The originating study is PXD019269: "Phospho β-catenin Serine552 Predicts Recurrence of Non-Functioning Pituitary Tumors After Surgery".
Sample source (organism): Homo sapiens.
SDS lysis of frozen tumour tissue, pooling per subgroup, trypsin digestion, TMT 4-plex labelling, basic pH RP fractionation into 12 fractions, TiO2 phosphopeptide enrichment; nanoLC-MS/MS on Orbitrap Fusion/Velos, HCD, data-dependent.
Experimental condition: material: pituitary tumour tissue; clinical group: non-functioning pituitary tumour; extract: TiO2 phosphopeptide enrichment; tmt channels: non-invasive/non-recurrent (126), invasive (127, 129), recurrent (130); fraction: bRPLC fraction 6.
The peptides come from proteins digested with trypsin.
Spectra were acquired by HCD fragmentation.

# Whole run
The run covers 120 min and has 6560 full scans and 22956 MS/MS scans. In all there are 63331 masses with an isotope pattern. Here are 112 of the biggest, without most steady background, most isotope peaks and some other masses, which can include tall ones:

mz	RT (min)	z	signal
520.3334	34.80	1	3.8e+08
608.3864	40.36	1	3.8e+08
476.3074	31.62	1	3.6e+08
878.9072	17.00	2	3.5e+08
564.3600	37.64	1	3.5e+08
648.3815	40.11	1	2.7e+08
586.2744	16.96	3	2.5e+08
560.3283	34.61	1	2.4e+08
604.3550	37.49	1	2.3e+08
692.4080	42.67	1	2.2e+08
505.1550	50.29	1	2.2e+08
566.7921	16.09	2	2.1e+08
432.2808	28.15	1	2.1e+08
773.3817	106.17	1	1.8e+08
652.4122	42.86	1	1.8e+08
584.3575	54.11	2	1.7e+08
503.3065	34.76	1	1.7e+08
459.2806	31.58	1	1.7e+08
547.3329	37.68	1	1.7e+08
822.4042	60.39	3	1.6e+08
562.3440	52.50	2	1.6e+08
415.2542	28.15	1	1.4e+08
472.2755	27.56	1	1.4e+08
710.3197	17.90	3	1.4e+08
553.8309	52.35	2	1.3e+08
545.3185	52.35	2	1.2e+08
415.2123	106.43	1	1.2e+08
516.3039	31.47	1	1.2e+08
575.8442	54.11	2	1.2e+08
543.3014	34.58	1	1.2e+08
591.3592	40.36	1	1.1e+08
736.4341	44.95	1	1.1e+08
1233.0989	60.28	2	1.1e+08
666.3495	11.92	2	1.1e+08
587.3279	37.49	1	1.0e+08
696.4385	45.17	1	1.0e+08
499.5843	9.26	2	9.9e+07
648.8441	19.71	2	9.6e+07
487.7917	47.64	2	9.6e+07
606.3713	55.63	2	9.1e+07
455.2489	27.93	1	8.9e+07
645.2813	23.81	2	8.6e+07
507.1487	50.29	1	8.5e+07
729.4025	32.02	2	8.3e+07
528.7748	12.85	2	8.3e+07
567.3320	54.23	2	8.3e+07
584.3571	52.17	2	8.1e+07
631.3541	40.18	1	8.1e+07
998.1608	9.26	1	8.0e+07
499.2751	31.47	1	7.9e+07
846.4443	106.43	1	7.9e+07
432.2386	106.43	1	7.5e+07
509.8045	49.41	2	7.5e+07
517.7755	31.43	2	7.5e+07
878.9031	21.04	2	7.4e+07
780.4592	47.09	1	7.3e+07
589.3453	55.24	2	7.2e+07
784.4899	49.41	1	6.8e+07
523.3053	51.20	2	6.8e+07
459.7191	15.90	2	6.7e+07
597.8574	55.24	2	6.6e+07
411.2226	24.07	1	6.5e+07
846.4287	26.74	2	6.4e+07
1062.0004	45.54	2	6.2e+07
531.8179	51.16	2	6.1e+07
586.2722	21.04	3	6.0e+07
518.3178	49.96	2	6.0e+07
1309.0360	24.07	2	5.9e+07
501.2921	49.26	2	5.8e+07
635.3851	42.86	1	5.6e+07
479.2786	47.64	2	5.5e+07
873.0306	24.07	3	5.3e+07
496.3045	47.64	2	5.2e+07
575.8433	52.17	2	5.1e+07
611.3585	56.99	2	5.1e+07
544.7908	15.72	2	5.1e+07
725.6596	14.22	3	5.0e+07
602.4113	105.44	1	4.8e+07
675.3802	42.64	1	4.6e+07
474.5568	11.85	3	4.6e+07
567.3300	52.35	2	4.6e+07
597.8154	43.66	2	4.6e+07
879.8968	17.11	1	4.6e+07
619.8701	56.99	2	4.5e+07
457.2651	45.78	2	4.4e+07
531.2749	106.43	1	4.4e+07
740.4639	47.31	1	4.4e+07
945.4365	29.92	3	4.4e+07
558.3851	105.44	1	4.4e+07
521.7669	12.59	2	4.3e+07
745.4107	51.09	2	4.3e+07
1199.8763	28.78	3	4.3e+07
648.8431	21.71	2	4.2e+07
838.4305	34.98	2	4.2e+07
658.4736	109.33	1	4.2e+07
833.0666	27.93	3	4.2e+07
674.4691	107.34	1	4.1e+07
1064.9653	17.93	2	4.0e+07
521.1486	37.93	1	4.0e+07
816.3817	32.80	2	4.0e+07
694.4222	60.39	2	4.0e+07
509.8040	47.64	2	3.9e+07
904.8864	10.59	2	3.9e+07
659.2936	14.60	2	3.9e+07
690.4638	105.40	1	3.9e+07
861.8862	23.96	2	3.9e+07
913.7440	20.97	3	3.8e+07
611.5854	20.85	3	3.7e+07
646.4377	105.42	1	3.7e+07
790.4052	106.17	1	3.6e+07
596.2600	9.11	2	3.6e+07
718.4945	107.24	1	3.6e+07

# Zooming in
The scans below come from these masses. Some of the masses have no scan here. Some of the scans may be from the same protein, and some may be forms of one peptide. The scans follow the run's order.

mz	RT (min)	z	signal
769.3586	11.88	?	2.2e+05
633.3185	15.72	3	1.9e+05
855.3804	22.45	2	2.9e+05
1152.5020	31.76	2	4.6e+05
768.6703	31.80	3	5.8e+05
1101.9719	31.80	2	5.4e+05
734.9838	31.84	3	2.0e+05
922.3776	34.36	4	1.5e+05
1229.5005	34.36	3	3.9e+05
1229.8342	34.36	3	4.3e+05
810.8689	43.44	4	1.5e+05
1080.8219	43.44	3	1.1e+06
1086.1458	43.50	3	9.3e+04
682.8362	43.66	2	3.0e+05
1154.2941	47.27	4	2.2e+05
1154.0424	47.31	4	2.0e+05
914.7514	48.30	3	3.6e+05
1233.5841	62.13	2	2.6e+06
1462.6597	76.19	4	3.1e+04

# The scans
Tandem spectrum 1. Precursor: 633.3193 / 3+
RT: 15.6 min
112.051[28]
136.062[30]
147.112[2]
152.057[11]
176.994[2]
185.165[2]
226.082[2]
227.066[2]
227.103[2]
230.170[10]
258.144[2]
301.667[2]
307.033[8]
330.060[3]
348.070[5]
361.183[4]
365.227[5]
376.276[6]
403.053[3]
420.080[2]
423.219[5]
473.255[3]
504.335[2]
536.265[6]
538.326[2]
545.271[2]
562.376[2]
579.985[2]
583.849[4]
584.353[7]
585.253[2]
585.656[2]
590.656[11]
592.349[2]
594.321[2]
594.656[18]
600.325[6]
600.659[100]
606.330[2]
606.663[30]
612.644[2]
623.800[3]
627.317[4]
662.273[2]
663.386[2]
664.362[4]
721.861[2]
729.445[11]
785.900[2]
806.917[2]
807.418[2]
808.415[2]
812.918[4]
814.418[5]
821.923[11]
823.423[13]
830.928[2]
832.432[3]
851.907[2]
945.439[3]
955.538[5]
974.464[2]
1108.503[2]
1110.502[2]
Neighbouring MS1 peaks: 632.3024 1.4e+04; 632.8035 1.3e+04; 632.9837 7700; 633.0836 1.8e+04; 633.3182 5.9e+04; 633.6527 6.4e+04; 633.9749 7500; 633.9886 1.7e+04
Leading candidate: [+229.1629]-S[+79.9663]SSSERPEPQQK[+229.1629], probability 35%; else [+229.1629]-SS[+79.9663]SSERPEPQQK[+229.1629], probability 25%; else [+229.1629]-SSS[+79.9663]SERPEPQQK[+229.1629], probability 25%
Too few site-determining ions to place the modification firmly.
Protein: SRSF protein kinase 2 (SRPK2, P78362)
Peak identities, taking the likeliest candidate:
p-H3PO4^3: 600.659
y4: 729.445
tag ion: 230.170
y1: 376.276
b8-H3PO4^2: 536.265
y6: 955.538
b6-H3PO4^2: 423.219
y4^2: 365.227
y9^2: 664.362
p-H2O^3: 627.317
b3-H3PO4: 473.255
y2: 504.335
b8^2: 585.253

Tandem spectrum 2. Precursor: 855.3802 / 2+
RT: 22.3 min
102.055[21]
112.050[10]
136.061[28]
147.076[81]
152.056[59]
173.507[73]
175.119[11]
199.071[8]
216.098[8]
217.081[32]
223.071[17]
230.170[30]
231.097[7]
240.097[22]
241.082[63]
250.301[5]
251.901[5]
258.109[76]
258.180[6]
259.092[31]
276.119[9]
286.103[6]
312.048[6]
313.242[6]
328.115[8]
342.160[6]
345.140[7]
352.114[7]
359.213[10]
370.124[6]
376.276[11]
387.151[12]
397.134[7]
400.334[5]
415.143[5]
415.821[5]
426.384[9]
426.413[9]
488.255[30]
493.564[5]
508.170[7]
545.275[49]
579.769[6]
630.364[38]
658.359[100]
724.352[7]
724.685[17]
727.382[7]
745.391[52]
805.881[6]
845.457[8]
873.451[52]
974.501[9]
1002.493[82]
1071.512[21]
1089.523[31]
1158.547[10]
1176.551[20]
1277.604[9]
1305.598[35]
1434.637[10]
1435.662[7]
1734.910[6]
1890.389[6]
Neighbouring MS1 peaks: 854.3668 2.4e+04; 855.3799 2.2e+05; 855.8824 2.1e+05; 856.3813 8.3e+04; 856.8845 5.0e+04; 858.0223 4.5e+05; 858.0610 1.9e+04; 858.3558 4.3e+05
Leading candidate: [+229.1629]-EEGISQESSEEEQ, probability 99%
Protein: High mobility group protein HMG-I/HMG-Y (HMGA1, P17096)
Peak identities:
b4: 658.359
b7: 1002.493
y1: 147.076
y2-H2O: 258.109
b6: 873.451
b5: 745.391
b3: 545.275
a4: 630.364
b10: 1305.598
int ES: 217.081
b8: 1089.523
y2-NH3: 259.092
b2: 488.255
tag ion: 230.170
b8-H2O: 1071.512
imm E: 102.055
b9: 1176.551
y3-H2O: 387.151
b1: 359.213
b9-H2O: 1158.547
b11: 1434.637
y2: 276.119
a10: 1277.604
a7: 974.501
int SQ: 216.098
a6: 845.457
int ES-H2O: 199.071
b5-H2O: 727.382
int SQE: 345.140

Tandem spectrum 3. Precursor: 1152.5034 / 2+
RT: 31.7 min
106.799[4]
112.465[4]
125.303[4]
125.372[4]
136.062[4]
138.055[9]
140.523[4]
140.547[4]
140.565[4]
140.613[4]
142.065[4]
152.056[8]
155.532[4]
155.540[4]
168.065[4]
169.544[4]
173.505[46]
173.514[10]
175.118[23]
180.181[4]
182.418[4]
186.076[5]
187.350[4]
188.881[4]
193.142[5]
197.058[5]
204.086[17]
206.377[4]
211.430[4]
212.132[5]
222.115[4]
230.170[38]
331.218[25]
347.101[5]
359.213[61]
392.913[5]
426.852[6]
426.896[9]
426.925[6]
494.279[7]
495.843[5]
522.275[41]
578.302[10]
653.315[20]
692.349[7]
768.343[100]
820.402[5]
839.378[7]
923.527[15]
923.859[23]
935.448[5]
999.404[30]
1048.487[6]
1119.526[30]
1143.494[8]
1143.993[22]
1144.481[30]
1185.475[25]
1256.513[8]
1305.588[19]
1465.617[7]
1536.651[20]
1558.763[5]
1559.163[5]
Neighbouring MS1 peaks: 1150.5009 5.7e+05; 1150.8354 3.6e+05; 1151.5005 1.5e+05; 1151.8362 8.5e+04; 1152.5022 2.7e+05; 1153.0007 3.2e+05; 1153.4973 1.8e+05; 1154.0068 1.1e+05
Leading candidate: [+229.1629]-EYMDAC[+57.0215]GEANNQNFQQR, probability 99%
Protein: Zinc finger CCHC domain-containing protein 8 (ZCCHC8, Q6NZY4)
Peak identities:
b4: 768.343
b1: 359.213
b2: 522.275
tag ion: 230.170
y9: 1119.526
b6: 999.404
a1: 331.218
b8: 1185.475
y1: 175.118
p-NH3^2: 1143.993
b3: 653.315
y13: 1536.651
y11: 1305.588
y4: 578.302
p-H2O^2: 1143.494
b9: 1256.513
a2: 494.279
y5: 692.349
y12: 1465.617
b5: 839.378
y8: 1048.487
y6: 820.402
int DAC[+57.0215]: 347.101

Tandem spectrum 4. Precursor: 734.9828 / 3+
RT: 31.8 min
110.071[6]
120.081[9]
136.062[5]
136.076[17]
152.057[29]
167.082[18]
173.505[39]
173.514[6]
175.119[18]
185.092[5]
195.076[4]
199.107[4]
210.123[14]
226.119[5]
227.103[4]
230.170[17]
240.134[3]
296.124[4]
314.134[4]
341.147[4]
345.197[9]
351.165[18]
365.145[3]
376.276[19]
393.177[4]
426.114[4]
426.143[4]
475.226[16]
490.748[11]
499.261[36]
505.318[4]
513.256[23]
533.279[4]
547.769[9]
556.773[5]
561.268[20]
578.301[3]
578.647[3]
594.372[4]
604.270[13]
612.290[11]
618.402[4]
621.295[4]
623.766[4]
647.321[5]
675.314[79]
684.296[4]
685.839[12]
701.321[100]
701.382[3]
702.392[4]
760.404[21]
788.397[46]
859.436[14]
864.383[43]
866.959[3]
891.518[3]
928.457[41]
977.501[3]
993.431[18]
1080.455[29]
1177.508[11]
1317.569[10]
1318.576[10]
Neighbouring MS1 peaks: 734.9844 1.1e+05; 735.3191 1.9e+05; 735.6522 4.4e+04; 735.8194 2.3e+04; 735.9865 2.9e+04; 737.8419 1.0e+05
Leading candidate: [+229.1629]-DSENLAS[+79.9663]PSEYPENGER, probability 99%
Protein: Nuclear pore complex protein Nup98-Nup96 (NUP98, P52948)
Peak identities:
y6: 701.321
b4: 675.314
b5: 788.397
y7: 864.383
b7-H3PO4: 928.457
y9: 1080.455
a5: 760.404
b3: 561.268
y1: 175.119
y8: 993.431
y6^2: 351.165
int PS-H2O: 167.082
tag ion: 230.170
imm Y: 136.076
y4: 475.226
b6: 859.436
y5: 604.270
y10: 1177.508
y12-H3PO4+i: 1318.576
y12-H3PO4: 1317.569
b1: 345.197
int PS: 185.092
a4: 647.321
y6-NH3: 684.296
int PSE: 314.134
int PSE-H2O: 296.124
int PE: 227.103
int PE-CO: 199.107
int PEN: 341.147
y11-H3PO4^2: 623.766
a3: 533.279

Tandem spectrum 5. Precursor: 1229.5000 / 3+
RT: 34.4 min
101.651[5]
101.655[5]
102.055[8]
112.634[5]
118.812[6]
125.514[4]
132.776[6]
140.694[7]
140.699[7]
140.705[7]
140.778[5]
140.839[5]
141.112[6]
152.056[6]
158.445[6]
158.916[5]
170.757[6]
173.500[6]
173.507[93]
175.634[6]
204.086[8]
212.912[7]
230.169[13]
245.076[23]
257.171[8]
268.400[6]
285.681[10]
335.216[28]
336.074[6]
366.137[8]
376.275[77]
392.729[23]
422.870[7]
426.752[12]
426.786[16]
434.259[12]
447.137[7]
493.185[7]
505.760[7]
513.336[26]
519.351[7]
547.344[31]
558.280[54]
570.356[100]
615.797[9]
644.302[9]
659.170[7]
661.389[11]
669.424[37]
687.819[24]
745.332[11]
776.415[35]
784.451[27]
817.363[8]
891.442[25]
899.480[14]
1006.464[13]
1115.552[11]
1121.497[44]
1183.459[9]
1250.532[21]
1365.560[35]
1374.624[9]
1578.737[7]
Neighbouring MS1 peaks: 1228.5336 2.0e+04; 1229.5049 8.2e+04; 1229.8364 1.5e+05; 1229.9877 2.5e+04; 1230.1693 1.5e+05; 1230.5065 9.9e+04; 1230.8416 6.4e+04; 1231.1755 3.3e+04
Leading candidate: [+229.1629]-GFINDDDDEDEGEEDEGSDSGDSEDDVGHK[+229.1629], probability 99%
Protein: Transcription elongation factor SPT6 (SUPT6H, Q7KZ85)
Peak identities:
y3: 570.356
y1: 376.275
y8^2: 558.280
b8: 1121.497
y4: 669.424
b5: 776.415
b10: 1365.560
b3: 547.344
y4^2: 335.216
y5: 784.451
y2: 513.336
b6: 891.442
y11^2: 687.819
y5^2: 392.729
int DE: 245.076
b9: 1250.532
y6: 899.480
tag ion: 230.169
b7: 1006.464
b2: 434.259
y12^2: 745.332
y8: 1115.552
b4: 661.389
y3^2: 285.681
y9^2: 615.797
y11: 1374.624
y10^2: 644.302
y14^2: 817.363
y2^2: 257.171
imm E: 102.055
int DSED: 447.137
a3: 519.351
y7-H2O^2: 505.760

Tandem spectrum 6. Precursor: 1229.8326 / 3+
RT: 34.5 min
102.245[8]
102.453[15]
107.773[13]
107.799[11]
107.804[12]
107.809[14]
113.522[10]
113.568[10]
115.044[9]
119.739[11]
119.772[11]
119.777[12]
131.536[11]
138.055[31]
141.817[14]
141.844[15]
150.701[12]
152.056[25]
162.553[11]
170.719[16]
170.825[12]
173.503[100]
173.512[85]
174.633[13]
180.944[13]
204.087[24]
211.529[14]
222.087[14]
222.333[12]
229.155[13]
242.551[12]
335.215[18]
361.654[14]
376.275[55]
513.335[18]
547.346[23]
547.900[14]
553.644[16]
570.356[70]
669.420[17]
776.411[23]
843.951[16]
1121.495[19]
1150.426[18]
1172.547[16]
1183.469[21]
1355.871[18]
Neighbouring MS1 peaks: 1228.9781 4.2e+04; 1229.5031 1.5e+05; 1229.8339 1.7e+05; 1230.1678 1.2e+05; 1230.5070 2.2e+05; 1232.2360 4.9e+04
Leading candidate: [+229.1629]-GFINDDDDEDEGEEDEGSDSGDSEDDVGHK[+229.1629] picked at isotope +1, probability 60%
Protein: Transcription elongation factor SPT6 (SUPT6H, Q7KZ85), if the peptide is right
Peak identities:
y3: 570.356
y1: 376.275
b5: 776.411
b3: 547.346
b8: 1121.495
y4^2: 335.215
y2: 513.335
y4: 669.420

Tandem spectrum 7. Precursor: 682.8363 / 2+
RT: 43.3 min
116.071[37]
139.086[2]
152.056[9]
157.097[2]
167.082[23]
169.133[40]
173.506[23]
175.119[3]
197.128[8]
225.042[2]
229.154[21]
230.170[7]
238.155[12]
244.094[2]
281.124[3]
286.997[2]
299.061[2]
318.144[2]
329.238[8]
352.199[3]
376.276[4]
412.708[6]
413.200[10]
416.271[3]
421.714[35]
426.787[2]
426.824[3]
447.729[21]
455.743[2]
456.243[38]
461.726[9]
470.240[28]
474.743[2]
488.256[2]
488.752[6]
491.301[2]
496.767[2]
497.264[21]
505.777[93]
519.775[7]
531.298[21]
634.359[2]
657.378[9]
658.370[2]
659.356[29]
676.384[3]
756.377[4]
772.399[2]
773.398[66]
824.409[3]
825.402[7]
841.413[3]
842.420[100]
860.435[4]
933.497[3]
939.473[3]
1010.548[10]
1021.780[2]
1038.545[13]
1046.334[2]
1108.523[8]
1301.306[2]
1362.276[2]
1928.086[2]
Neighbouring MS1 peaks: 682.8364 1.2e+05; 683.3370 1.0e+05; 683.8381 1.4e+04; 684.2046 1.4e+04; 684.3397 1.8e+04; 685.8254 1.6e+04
Leading candidate: [+229.1629]-VSDQNS[+79.9663]PVLP, probability 99%
Protein: Ubiquitin carboxyl-terminal hydrolase 24 (USP24, Q9UPU5)
Peak identities:
b6-H3PO4: 842.420
b5: 773.398
y1: 116.071
b4: 659.356
b3: 531.298
y2: 229.154
b8-H3PO4: 1038.545
b1: 329.238
tag ion: 230.170
b5-NH3: 756.377
b7-H3PO4: 939.473
b2: 416.271

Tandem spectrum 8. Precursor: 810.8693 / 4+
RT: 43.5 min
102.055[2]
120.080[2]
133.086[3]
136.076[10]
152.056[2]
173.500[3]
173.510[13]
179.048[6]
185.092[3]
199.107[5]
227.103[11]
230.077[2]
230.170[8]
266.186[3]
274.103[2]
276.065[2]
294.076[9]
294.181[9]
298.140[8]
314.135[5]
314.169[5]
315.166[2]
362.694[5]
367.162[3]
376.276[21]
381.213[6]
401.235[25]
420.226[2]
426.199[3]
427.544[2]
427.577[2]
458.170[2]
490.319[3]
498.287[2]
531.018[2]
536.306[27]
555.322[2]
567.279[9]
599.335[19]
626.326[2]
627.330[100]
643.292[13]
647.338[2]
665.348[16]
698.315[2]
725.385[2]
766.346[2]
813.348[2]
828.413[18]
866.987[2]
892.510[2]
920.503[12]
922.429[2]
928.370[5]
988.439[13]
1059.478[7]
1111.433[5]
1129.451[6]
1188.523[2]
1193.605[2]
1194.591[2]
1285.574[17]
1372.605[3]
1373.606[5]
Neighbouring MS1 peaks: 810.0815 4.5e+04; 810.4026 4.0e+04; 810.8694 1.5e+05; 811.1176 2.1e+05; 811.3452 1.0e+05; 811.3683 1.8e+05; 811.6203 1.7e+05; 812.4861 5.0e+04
Leading candidate: [+229.1629]-GNPEPPVSGEMDDNSLSPEAC[+57.0215]YEC[+57.0215]K[+229.1629], probability 99%
Protein: Fibrillin-1 (FBN1, P35555)
Peak identities:
b4: 627.330
y2: 536.306
b2: 401.235
y1: 376.276
a4: 599.335
y4: 828.413
y8: 1285.574
y3: 665.348
y8^2: 643.292
y5: 988.439
b7: 920.503
int PE: 227.103
imm Y: 136.076
int PPVSGE: 567.279
int PPV: 294.181
int PEA: 298.140
tag ion: 230.170
y6: 1059.478
int PPVS: 381.213
int PE-CO: 199.107
int SPE: 314.135
int SP: 185.092
y9: 1372.605
int DN: 230.077
int PEAC[+57.0215]: 458.170
imm E: 102.055
b10: 1193.605
y7: 1188.523
int SGE: 274.103
b3: 498.287
int NSL: 315.166
y3-H2O: 647.338
a7: 892.510

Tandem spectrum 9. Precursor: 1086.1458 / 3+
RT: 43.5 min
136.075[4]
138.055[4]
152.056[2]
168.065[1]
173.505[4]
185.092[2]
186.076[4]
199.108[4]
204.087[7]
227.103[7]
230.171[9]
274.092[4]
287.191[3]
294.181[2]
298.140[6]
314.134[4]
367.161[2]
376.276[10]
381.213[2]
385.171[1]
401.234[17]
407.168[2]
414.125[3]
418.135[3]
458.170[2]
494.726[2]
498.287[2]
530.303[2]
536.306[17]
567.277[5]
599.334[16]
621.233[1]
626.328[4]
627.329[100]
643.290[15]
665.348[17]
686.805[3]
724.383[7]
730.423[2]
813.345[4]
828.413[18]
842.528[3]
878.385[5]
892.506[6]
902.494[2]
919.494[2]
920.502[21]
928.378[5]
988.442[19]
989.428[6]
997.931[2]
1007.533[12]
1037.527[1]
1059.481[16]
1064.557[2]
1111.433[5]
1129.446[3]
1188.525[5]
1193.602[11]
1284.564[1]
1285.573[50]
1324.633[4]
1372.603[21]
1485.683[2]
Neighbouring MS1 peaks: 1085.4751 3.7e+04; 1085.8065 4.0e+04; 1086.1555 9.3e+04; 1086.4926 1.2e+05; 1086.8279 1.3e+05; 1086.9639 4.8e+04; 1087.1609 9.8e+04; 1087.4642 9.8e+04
Relative to scan 8, the neutral mass is about 15.97 Da heavier. Recurring here: that scan's y3, y4, y5, y6, y7, y8, y8^2 and y9.
Leading candidate: [+229.1629]-GNPEPPVSGEM[+15.9949]DDNSLSPEAC[+57.0215]YEC[+57.0215]K[+229.1629], probability 90%
Protein: Fibrillin-1 (FBN1, P35555)
Peak identities:
b4: 627.329
y8: 1285.573
b7: 920.502
y9: 1372.603
y5: 988.442
y4: 828.413
y2: 536.306
y3: 665.348
b2: 401.234
y6: 1059.481
a4: 599.334
y8^2: 643.290
b8: 1007.533
b10: 1193.602
y1: 376.276
tag ion: 230.171
int PE: 227.103
b5: 724.383
a7: 892.506
int PEA: 298.140
int PPVSGE: 567.277
y7: 1188.525
int PE-CO: 199.108
int SPE: 314.134
imm Y: 136.075
b1: 287.191
y9^2: 686.805
b7-H2O: 902.494
b3: 498.287
int SP: 185.092
int PPV: 294.181
y10: 1485.683
int PPVS: 381.213
int PEAC[+57.0215]: 458.170
y5^2: 494.726
b9: 1064.557
int PEAC[+57.0215]Y: 621.233
int SPEA: 385.171

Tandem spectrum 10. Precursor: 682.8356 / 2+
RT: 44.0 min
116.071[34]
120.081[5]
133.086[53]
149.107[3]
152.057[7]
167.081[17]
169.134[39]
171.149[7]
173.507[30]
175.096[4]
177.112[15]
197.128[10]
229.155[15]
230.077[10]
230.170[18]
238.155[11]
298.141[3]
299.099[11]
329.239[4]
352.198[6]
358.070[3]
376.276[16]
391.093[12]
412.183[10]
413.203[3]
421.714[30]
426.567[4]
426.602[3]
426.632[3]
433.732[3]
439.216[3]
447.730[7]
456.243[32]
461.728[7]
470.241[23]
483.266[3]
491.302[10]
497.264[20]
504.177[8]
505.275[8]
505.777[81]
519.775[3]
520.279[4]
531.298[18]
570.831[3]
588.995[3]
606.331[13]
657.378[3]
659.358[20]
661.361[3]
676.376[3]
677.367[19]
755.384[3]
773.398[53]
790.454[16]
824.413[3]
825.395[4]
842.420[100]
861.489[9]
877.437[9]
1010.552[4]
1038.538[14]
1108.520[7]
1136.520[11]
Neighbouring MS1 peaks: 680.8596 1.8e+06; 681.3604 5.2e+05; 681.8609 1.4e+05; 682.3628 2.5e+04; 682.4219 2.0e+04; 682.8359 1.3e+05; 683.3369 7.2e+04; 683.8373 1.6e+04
The same precursor as scan 7. The peaks in common include scan 7's b1, b3, b4, b5, y1 and y2.
Leading candidate: [+229.1629]-VSDQNS[+79.9663]PVLP, probability 99%
Protein: Ubiquitin carboxyl-terminal hydrolase 24 (USP24, Q9UPU5)
Peak identities:
b6-H3PO4: 842.420
b5: 773.398
y1: 116.071
b4: 659.358
b3: 531.298
tag ion: 230.170
y2: 229.155
b8-H3PO4: 1038.538
b8: 1136.520
a8: 1108.520
b1: 329.239
b5-H2O: 755.384

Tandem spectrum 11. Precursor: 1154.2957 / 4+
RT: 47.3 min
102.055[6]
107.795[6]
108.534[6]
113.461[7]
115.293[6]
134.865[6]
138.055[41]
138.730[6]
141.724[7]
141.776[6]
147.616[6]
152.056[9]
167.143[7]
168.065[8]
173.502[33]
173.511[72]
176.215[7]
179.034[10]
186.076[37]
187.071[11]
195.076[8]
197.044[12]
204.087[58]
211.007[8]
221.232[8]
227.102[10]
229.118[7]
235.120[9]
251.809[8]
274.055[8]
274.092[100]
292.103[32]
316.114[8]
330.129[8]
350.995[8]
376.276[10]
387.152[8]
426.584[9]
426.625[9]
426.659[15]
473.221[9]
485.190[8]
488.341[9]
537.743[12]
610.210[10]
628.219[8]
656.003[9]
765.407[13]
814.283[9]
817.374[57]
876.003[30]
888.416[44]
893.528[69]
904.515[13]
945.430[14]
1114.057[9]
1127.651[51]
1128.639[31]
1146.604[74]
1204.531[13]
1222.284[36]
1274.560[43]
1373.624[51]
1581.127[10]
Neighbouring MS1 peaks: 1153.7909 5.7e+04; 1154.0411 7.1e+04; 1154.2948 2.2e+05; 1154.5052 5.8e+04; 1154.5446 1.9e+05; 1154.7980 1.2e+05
Leading candidate: [+229.1629]-ILGDC[+57.0215]YYC[+57.0215]VSGLPEARADHAHC[+57.0215]C[+57.0215]VEM[+15.9949]GVDMIEAISLVR picked at isotope +2, probability 30%; else [+229.1629]-ILGDC[+57.0215]YYC[+57.0215]VSGLPEARADHAHC[+57.0215]C[+57.0215]VEMGVDM[+15.9949]IEAISLVR picked at isotope +2, probability 10%
Too few site-determining ions to place the modification firmly.
Protein: Adenylate cyclase type 6 (ADCY6, O43306), if the peptide is right
Peak identities, taking the likeliest candidate:
y10: 1146.604
b9: 1373.624
b8: 1274.560
imm E: 102.055

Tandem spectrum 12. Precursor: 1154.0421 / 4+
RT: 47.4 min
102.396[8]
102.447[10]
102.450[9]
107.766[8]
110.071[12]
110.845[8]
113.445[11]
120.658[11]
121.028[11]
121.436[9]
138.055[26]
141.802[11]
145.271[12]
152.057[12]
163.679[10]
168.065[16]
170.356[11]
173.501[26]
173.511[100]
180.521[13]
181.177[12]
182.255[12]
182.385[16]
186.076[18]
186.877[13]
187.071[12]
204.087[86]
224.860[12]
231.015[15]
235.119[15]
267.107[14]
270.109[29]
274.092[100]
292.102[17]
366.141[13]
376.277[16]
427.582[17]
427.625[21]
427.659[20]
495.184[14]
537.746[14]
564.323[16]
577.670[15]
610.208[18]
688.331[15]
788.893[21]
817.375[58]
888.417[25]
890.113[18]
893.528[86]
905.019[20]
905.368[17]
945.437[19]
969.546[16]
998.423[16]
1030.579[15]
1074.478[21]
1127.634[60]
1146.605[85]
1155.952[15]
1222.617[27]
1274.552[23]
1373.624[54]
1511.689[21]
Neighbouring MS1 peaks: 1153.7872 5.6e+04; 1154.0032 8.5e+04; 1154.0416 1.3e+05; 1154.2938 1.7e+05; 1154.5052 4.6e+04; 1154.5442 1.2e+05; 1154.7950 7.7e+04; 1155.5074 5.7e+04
Leading candidate: [+229.1629]-ILGDC[+57.0215]YYC[+57.0215]VSGLPEARADHAHC[+57.0215]C[+57.0215]VEM[+15.9949]GVDMIEAISLVR picked at isotope +1, probability 25%; else [+229.1629]-ILGDC[+57.0215]YYC[+57.0215]VSGLPEARADHAHC[+57.0215]C[+57.0215]VEMGVDM[+15.9949]IEAISLVR picked at isotope +1, probability 10%
Too few site-determining ions to place the modification firmly.
Protein: Adenylate cyclase type 6 (ADCY6, O43306), if the peptide is right
Peak identities, taking the likeliest candidate:
y10: 1146.605
b9: 1373.624
b8: 1274.552
imm H: 110.071

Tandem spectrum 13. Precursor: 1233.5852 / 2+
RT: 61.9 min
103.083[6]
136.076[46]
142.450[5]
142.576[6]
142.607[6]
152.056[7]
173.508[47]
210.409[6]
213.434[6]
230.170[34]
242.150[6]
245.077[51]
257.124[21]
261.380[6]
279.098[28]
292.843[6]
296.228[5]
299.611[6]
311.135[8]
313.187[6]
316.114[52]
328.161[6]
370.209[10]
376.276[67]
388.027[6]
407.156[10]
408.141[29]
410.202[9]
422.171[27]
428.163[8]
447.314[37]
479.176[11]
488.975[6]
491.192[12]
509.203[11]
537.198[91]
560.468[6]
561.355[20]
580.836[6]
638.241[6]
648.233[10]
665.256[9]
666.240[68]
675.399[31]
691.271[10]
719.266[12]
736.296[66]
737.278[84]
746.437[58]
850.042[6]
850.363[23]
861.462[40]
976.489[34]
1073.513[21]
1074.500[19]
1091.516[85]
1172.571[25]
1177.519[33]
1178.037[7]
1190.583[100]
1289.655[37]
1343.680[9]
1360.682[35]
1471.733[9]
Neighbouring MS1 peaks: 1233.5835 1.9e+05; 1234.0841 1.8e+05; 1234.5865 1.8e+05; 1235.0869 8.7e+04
Leading candidate: [+229.1629]-SLSLC[+57.0215]SC[+57.0215]HISDDGINRM[+15.9949]VR picked at isotope +1, probability 60%
Protein: F-box/LRR-repeat protein 14 (FBXL14, Q8N1E6), if the peptide is right
Peak identities:
y9: 1091.516
y7: 861.462
tag ion: 230.170
y8: 976.489
y9-H2O: 1073.513
y9-NH3: 1074.500

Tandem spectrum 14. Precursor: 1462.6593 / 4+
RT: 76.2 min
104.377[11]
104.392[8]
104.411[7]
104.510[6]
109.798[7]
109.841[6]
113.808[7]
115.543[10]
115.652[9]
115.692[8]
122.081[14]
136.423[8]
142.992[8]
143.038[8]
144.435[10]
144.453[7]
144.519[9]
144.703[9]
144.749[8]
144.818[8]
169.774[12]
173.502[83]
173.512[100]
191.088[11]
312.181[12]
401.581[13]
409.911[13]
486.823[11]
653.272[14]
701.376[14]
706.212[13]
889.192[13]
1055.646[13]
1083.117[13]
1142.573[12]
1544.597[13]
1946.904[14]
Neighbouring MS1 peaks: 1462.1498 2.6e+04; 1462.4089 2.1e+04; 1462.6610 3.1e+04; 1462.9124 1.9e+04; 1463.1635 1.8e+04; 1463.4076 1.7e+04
Leading candidate: no peptide assigned

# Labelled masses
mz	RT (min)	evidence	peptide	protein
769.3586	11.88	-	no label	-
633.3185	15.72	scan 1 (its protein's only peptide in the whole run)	[+229.1629]-S[+79.9663]SSSERPEPQQK[+229.1629] (site uncertain)	SRPK2 (rests on one peptide)
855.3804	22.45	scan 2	[+229.1629]-EEGISQESSEEEQ	HMGA1
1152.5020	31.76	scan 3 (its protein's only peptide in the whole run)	[+229.1629]-EYMDAC[+57.0215]GEANNQNFQQR	ZCCHC8 (rests on one peptide)
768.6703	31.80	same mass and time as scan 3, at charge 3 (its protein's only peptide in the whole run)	[+229.1629]-EYMDAC[+57.0215]GEANNQNFQQR	ZCCHC8 (rests on one peptide)
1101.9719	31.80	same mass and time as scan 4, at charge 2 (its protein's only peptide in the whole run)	[+229.1629]-DSENLAS[+79.9663]PSEYPENGER	NUP98 (rests on one peptide)
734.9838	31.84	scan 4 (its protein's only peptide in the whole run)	[+229.1629]-DSENLAS[+79.9663]PSEYPENGER	NUP98 (rests on one peptide)
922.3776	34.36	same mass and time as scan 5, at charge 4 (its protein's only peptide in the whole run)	[+229.1629]-GFINDDDDEDEGEEDEGSDSGDSEDDVGHK[+229.1629]	SUPT6H (rests on one peptide)
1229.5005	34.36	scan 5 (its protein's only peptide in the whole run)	[+229.1629]-GFINDDDDEDEGEEDEGSDSGDSEDDVGHK[+229.1629]	SUPT6H (rests on one peptide)
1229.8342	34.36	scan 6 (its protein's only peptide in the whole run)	[+229.1629]-GFINDDDDEDEGEEDEGSDSGDSEDDVGHK[+229.1629] picked at isotope +1 (uncertain)	SUPT6H, if the peptide is right (rests on one peptide)
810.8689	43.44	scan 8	[+229.1629]-GNPEPPVSGEMDDNSLSPEAC[+57.0215]YEC[+57.0215]K[+229.1629]	FBN1
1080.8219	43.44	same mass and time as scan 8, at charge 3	[+229.1629]-GNPEPPVSGEMDDNSLSPEAC[+57.0215]YEC[+57.0215]K[+229.1629]	FBN1
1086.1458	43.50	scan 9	[+229.1629]-GNPEPPVSGEM[+15.9949]DDNSLSPEAC[+57.0215]YEC[+57.0215]K[+229.1629]	FBN1
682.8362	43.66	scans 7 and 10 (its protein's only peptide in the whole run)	[+229.1629]-VSDQNS[+79.9663]PVLP	USP24 (rests on one peptide)
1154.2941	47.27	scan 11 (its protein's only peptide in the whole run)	[+229.1629]-ILGDC[+57.0215]YYC[+57.0215]VSGLPEARADHAHC[+57.0215]C[+57.0215]VEM[+15.9949]GVDMIEAISLVR picked at isotope +2 (only a guess)	ADCY6, if the peptide is right (rests on one peptide)
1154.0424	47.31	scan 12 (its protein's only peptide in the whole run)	[+229.1629]-ILGDC[+57.0215]YYC[+57.0215]VSGLPEARADHAHC[+57.0215]C[+57.0215]VEM[+15.9949]GVDMIEAISLVR picked at isotope +1 (only a guess)	ADCY6, if the peptide is right (rests on one peptide)
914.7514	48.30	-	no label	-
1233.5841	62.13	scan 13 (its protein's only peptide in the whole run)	[+229.1629]-SLSLC[+57.0215]SC[+57.0215]HISDDGINRM[+15.9949]VR picked at isotope +1 (uncertain)	FBXL14, if the peptide is right (rests on one peptide)
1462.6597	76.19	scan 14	no label	-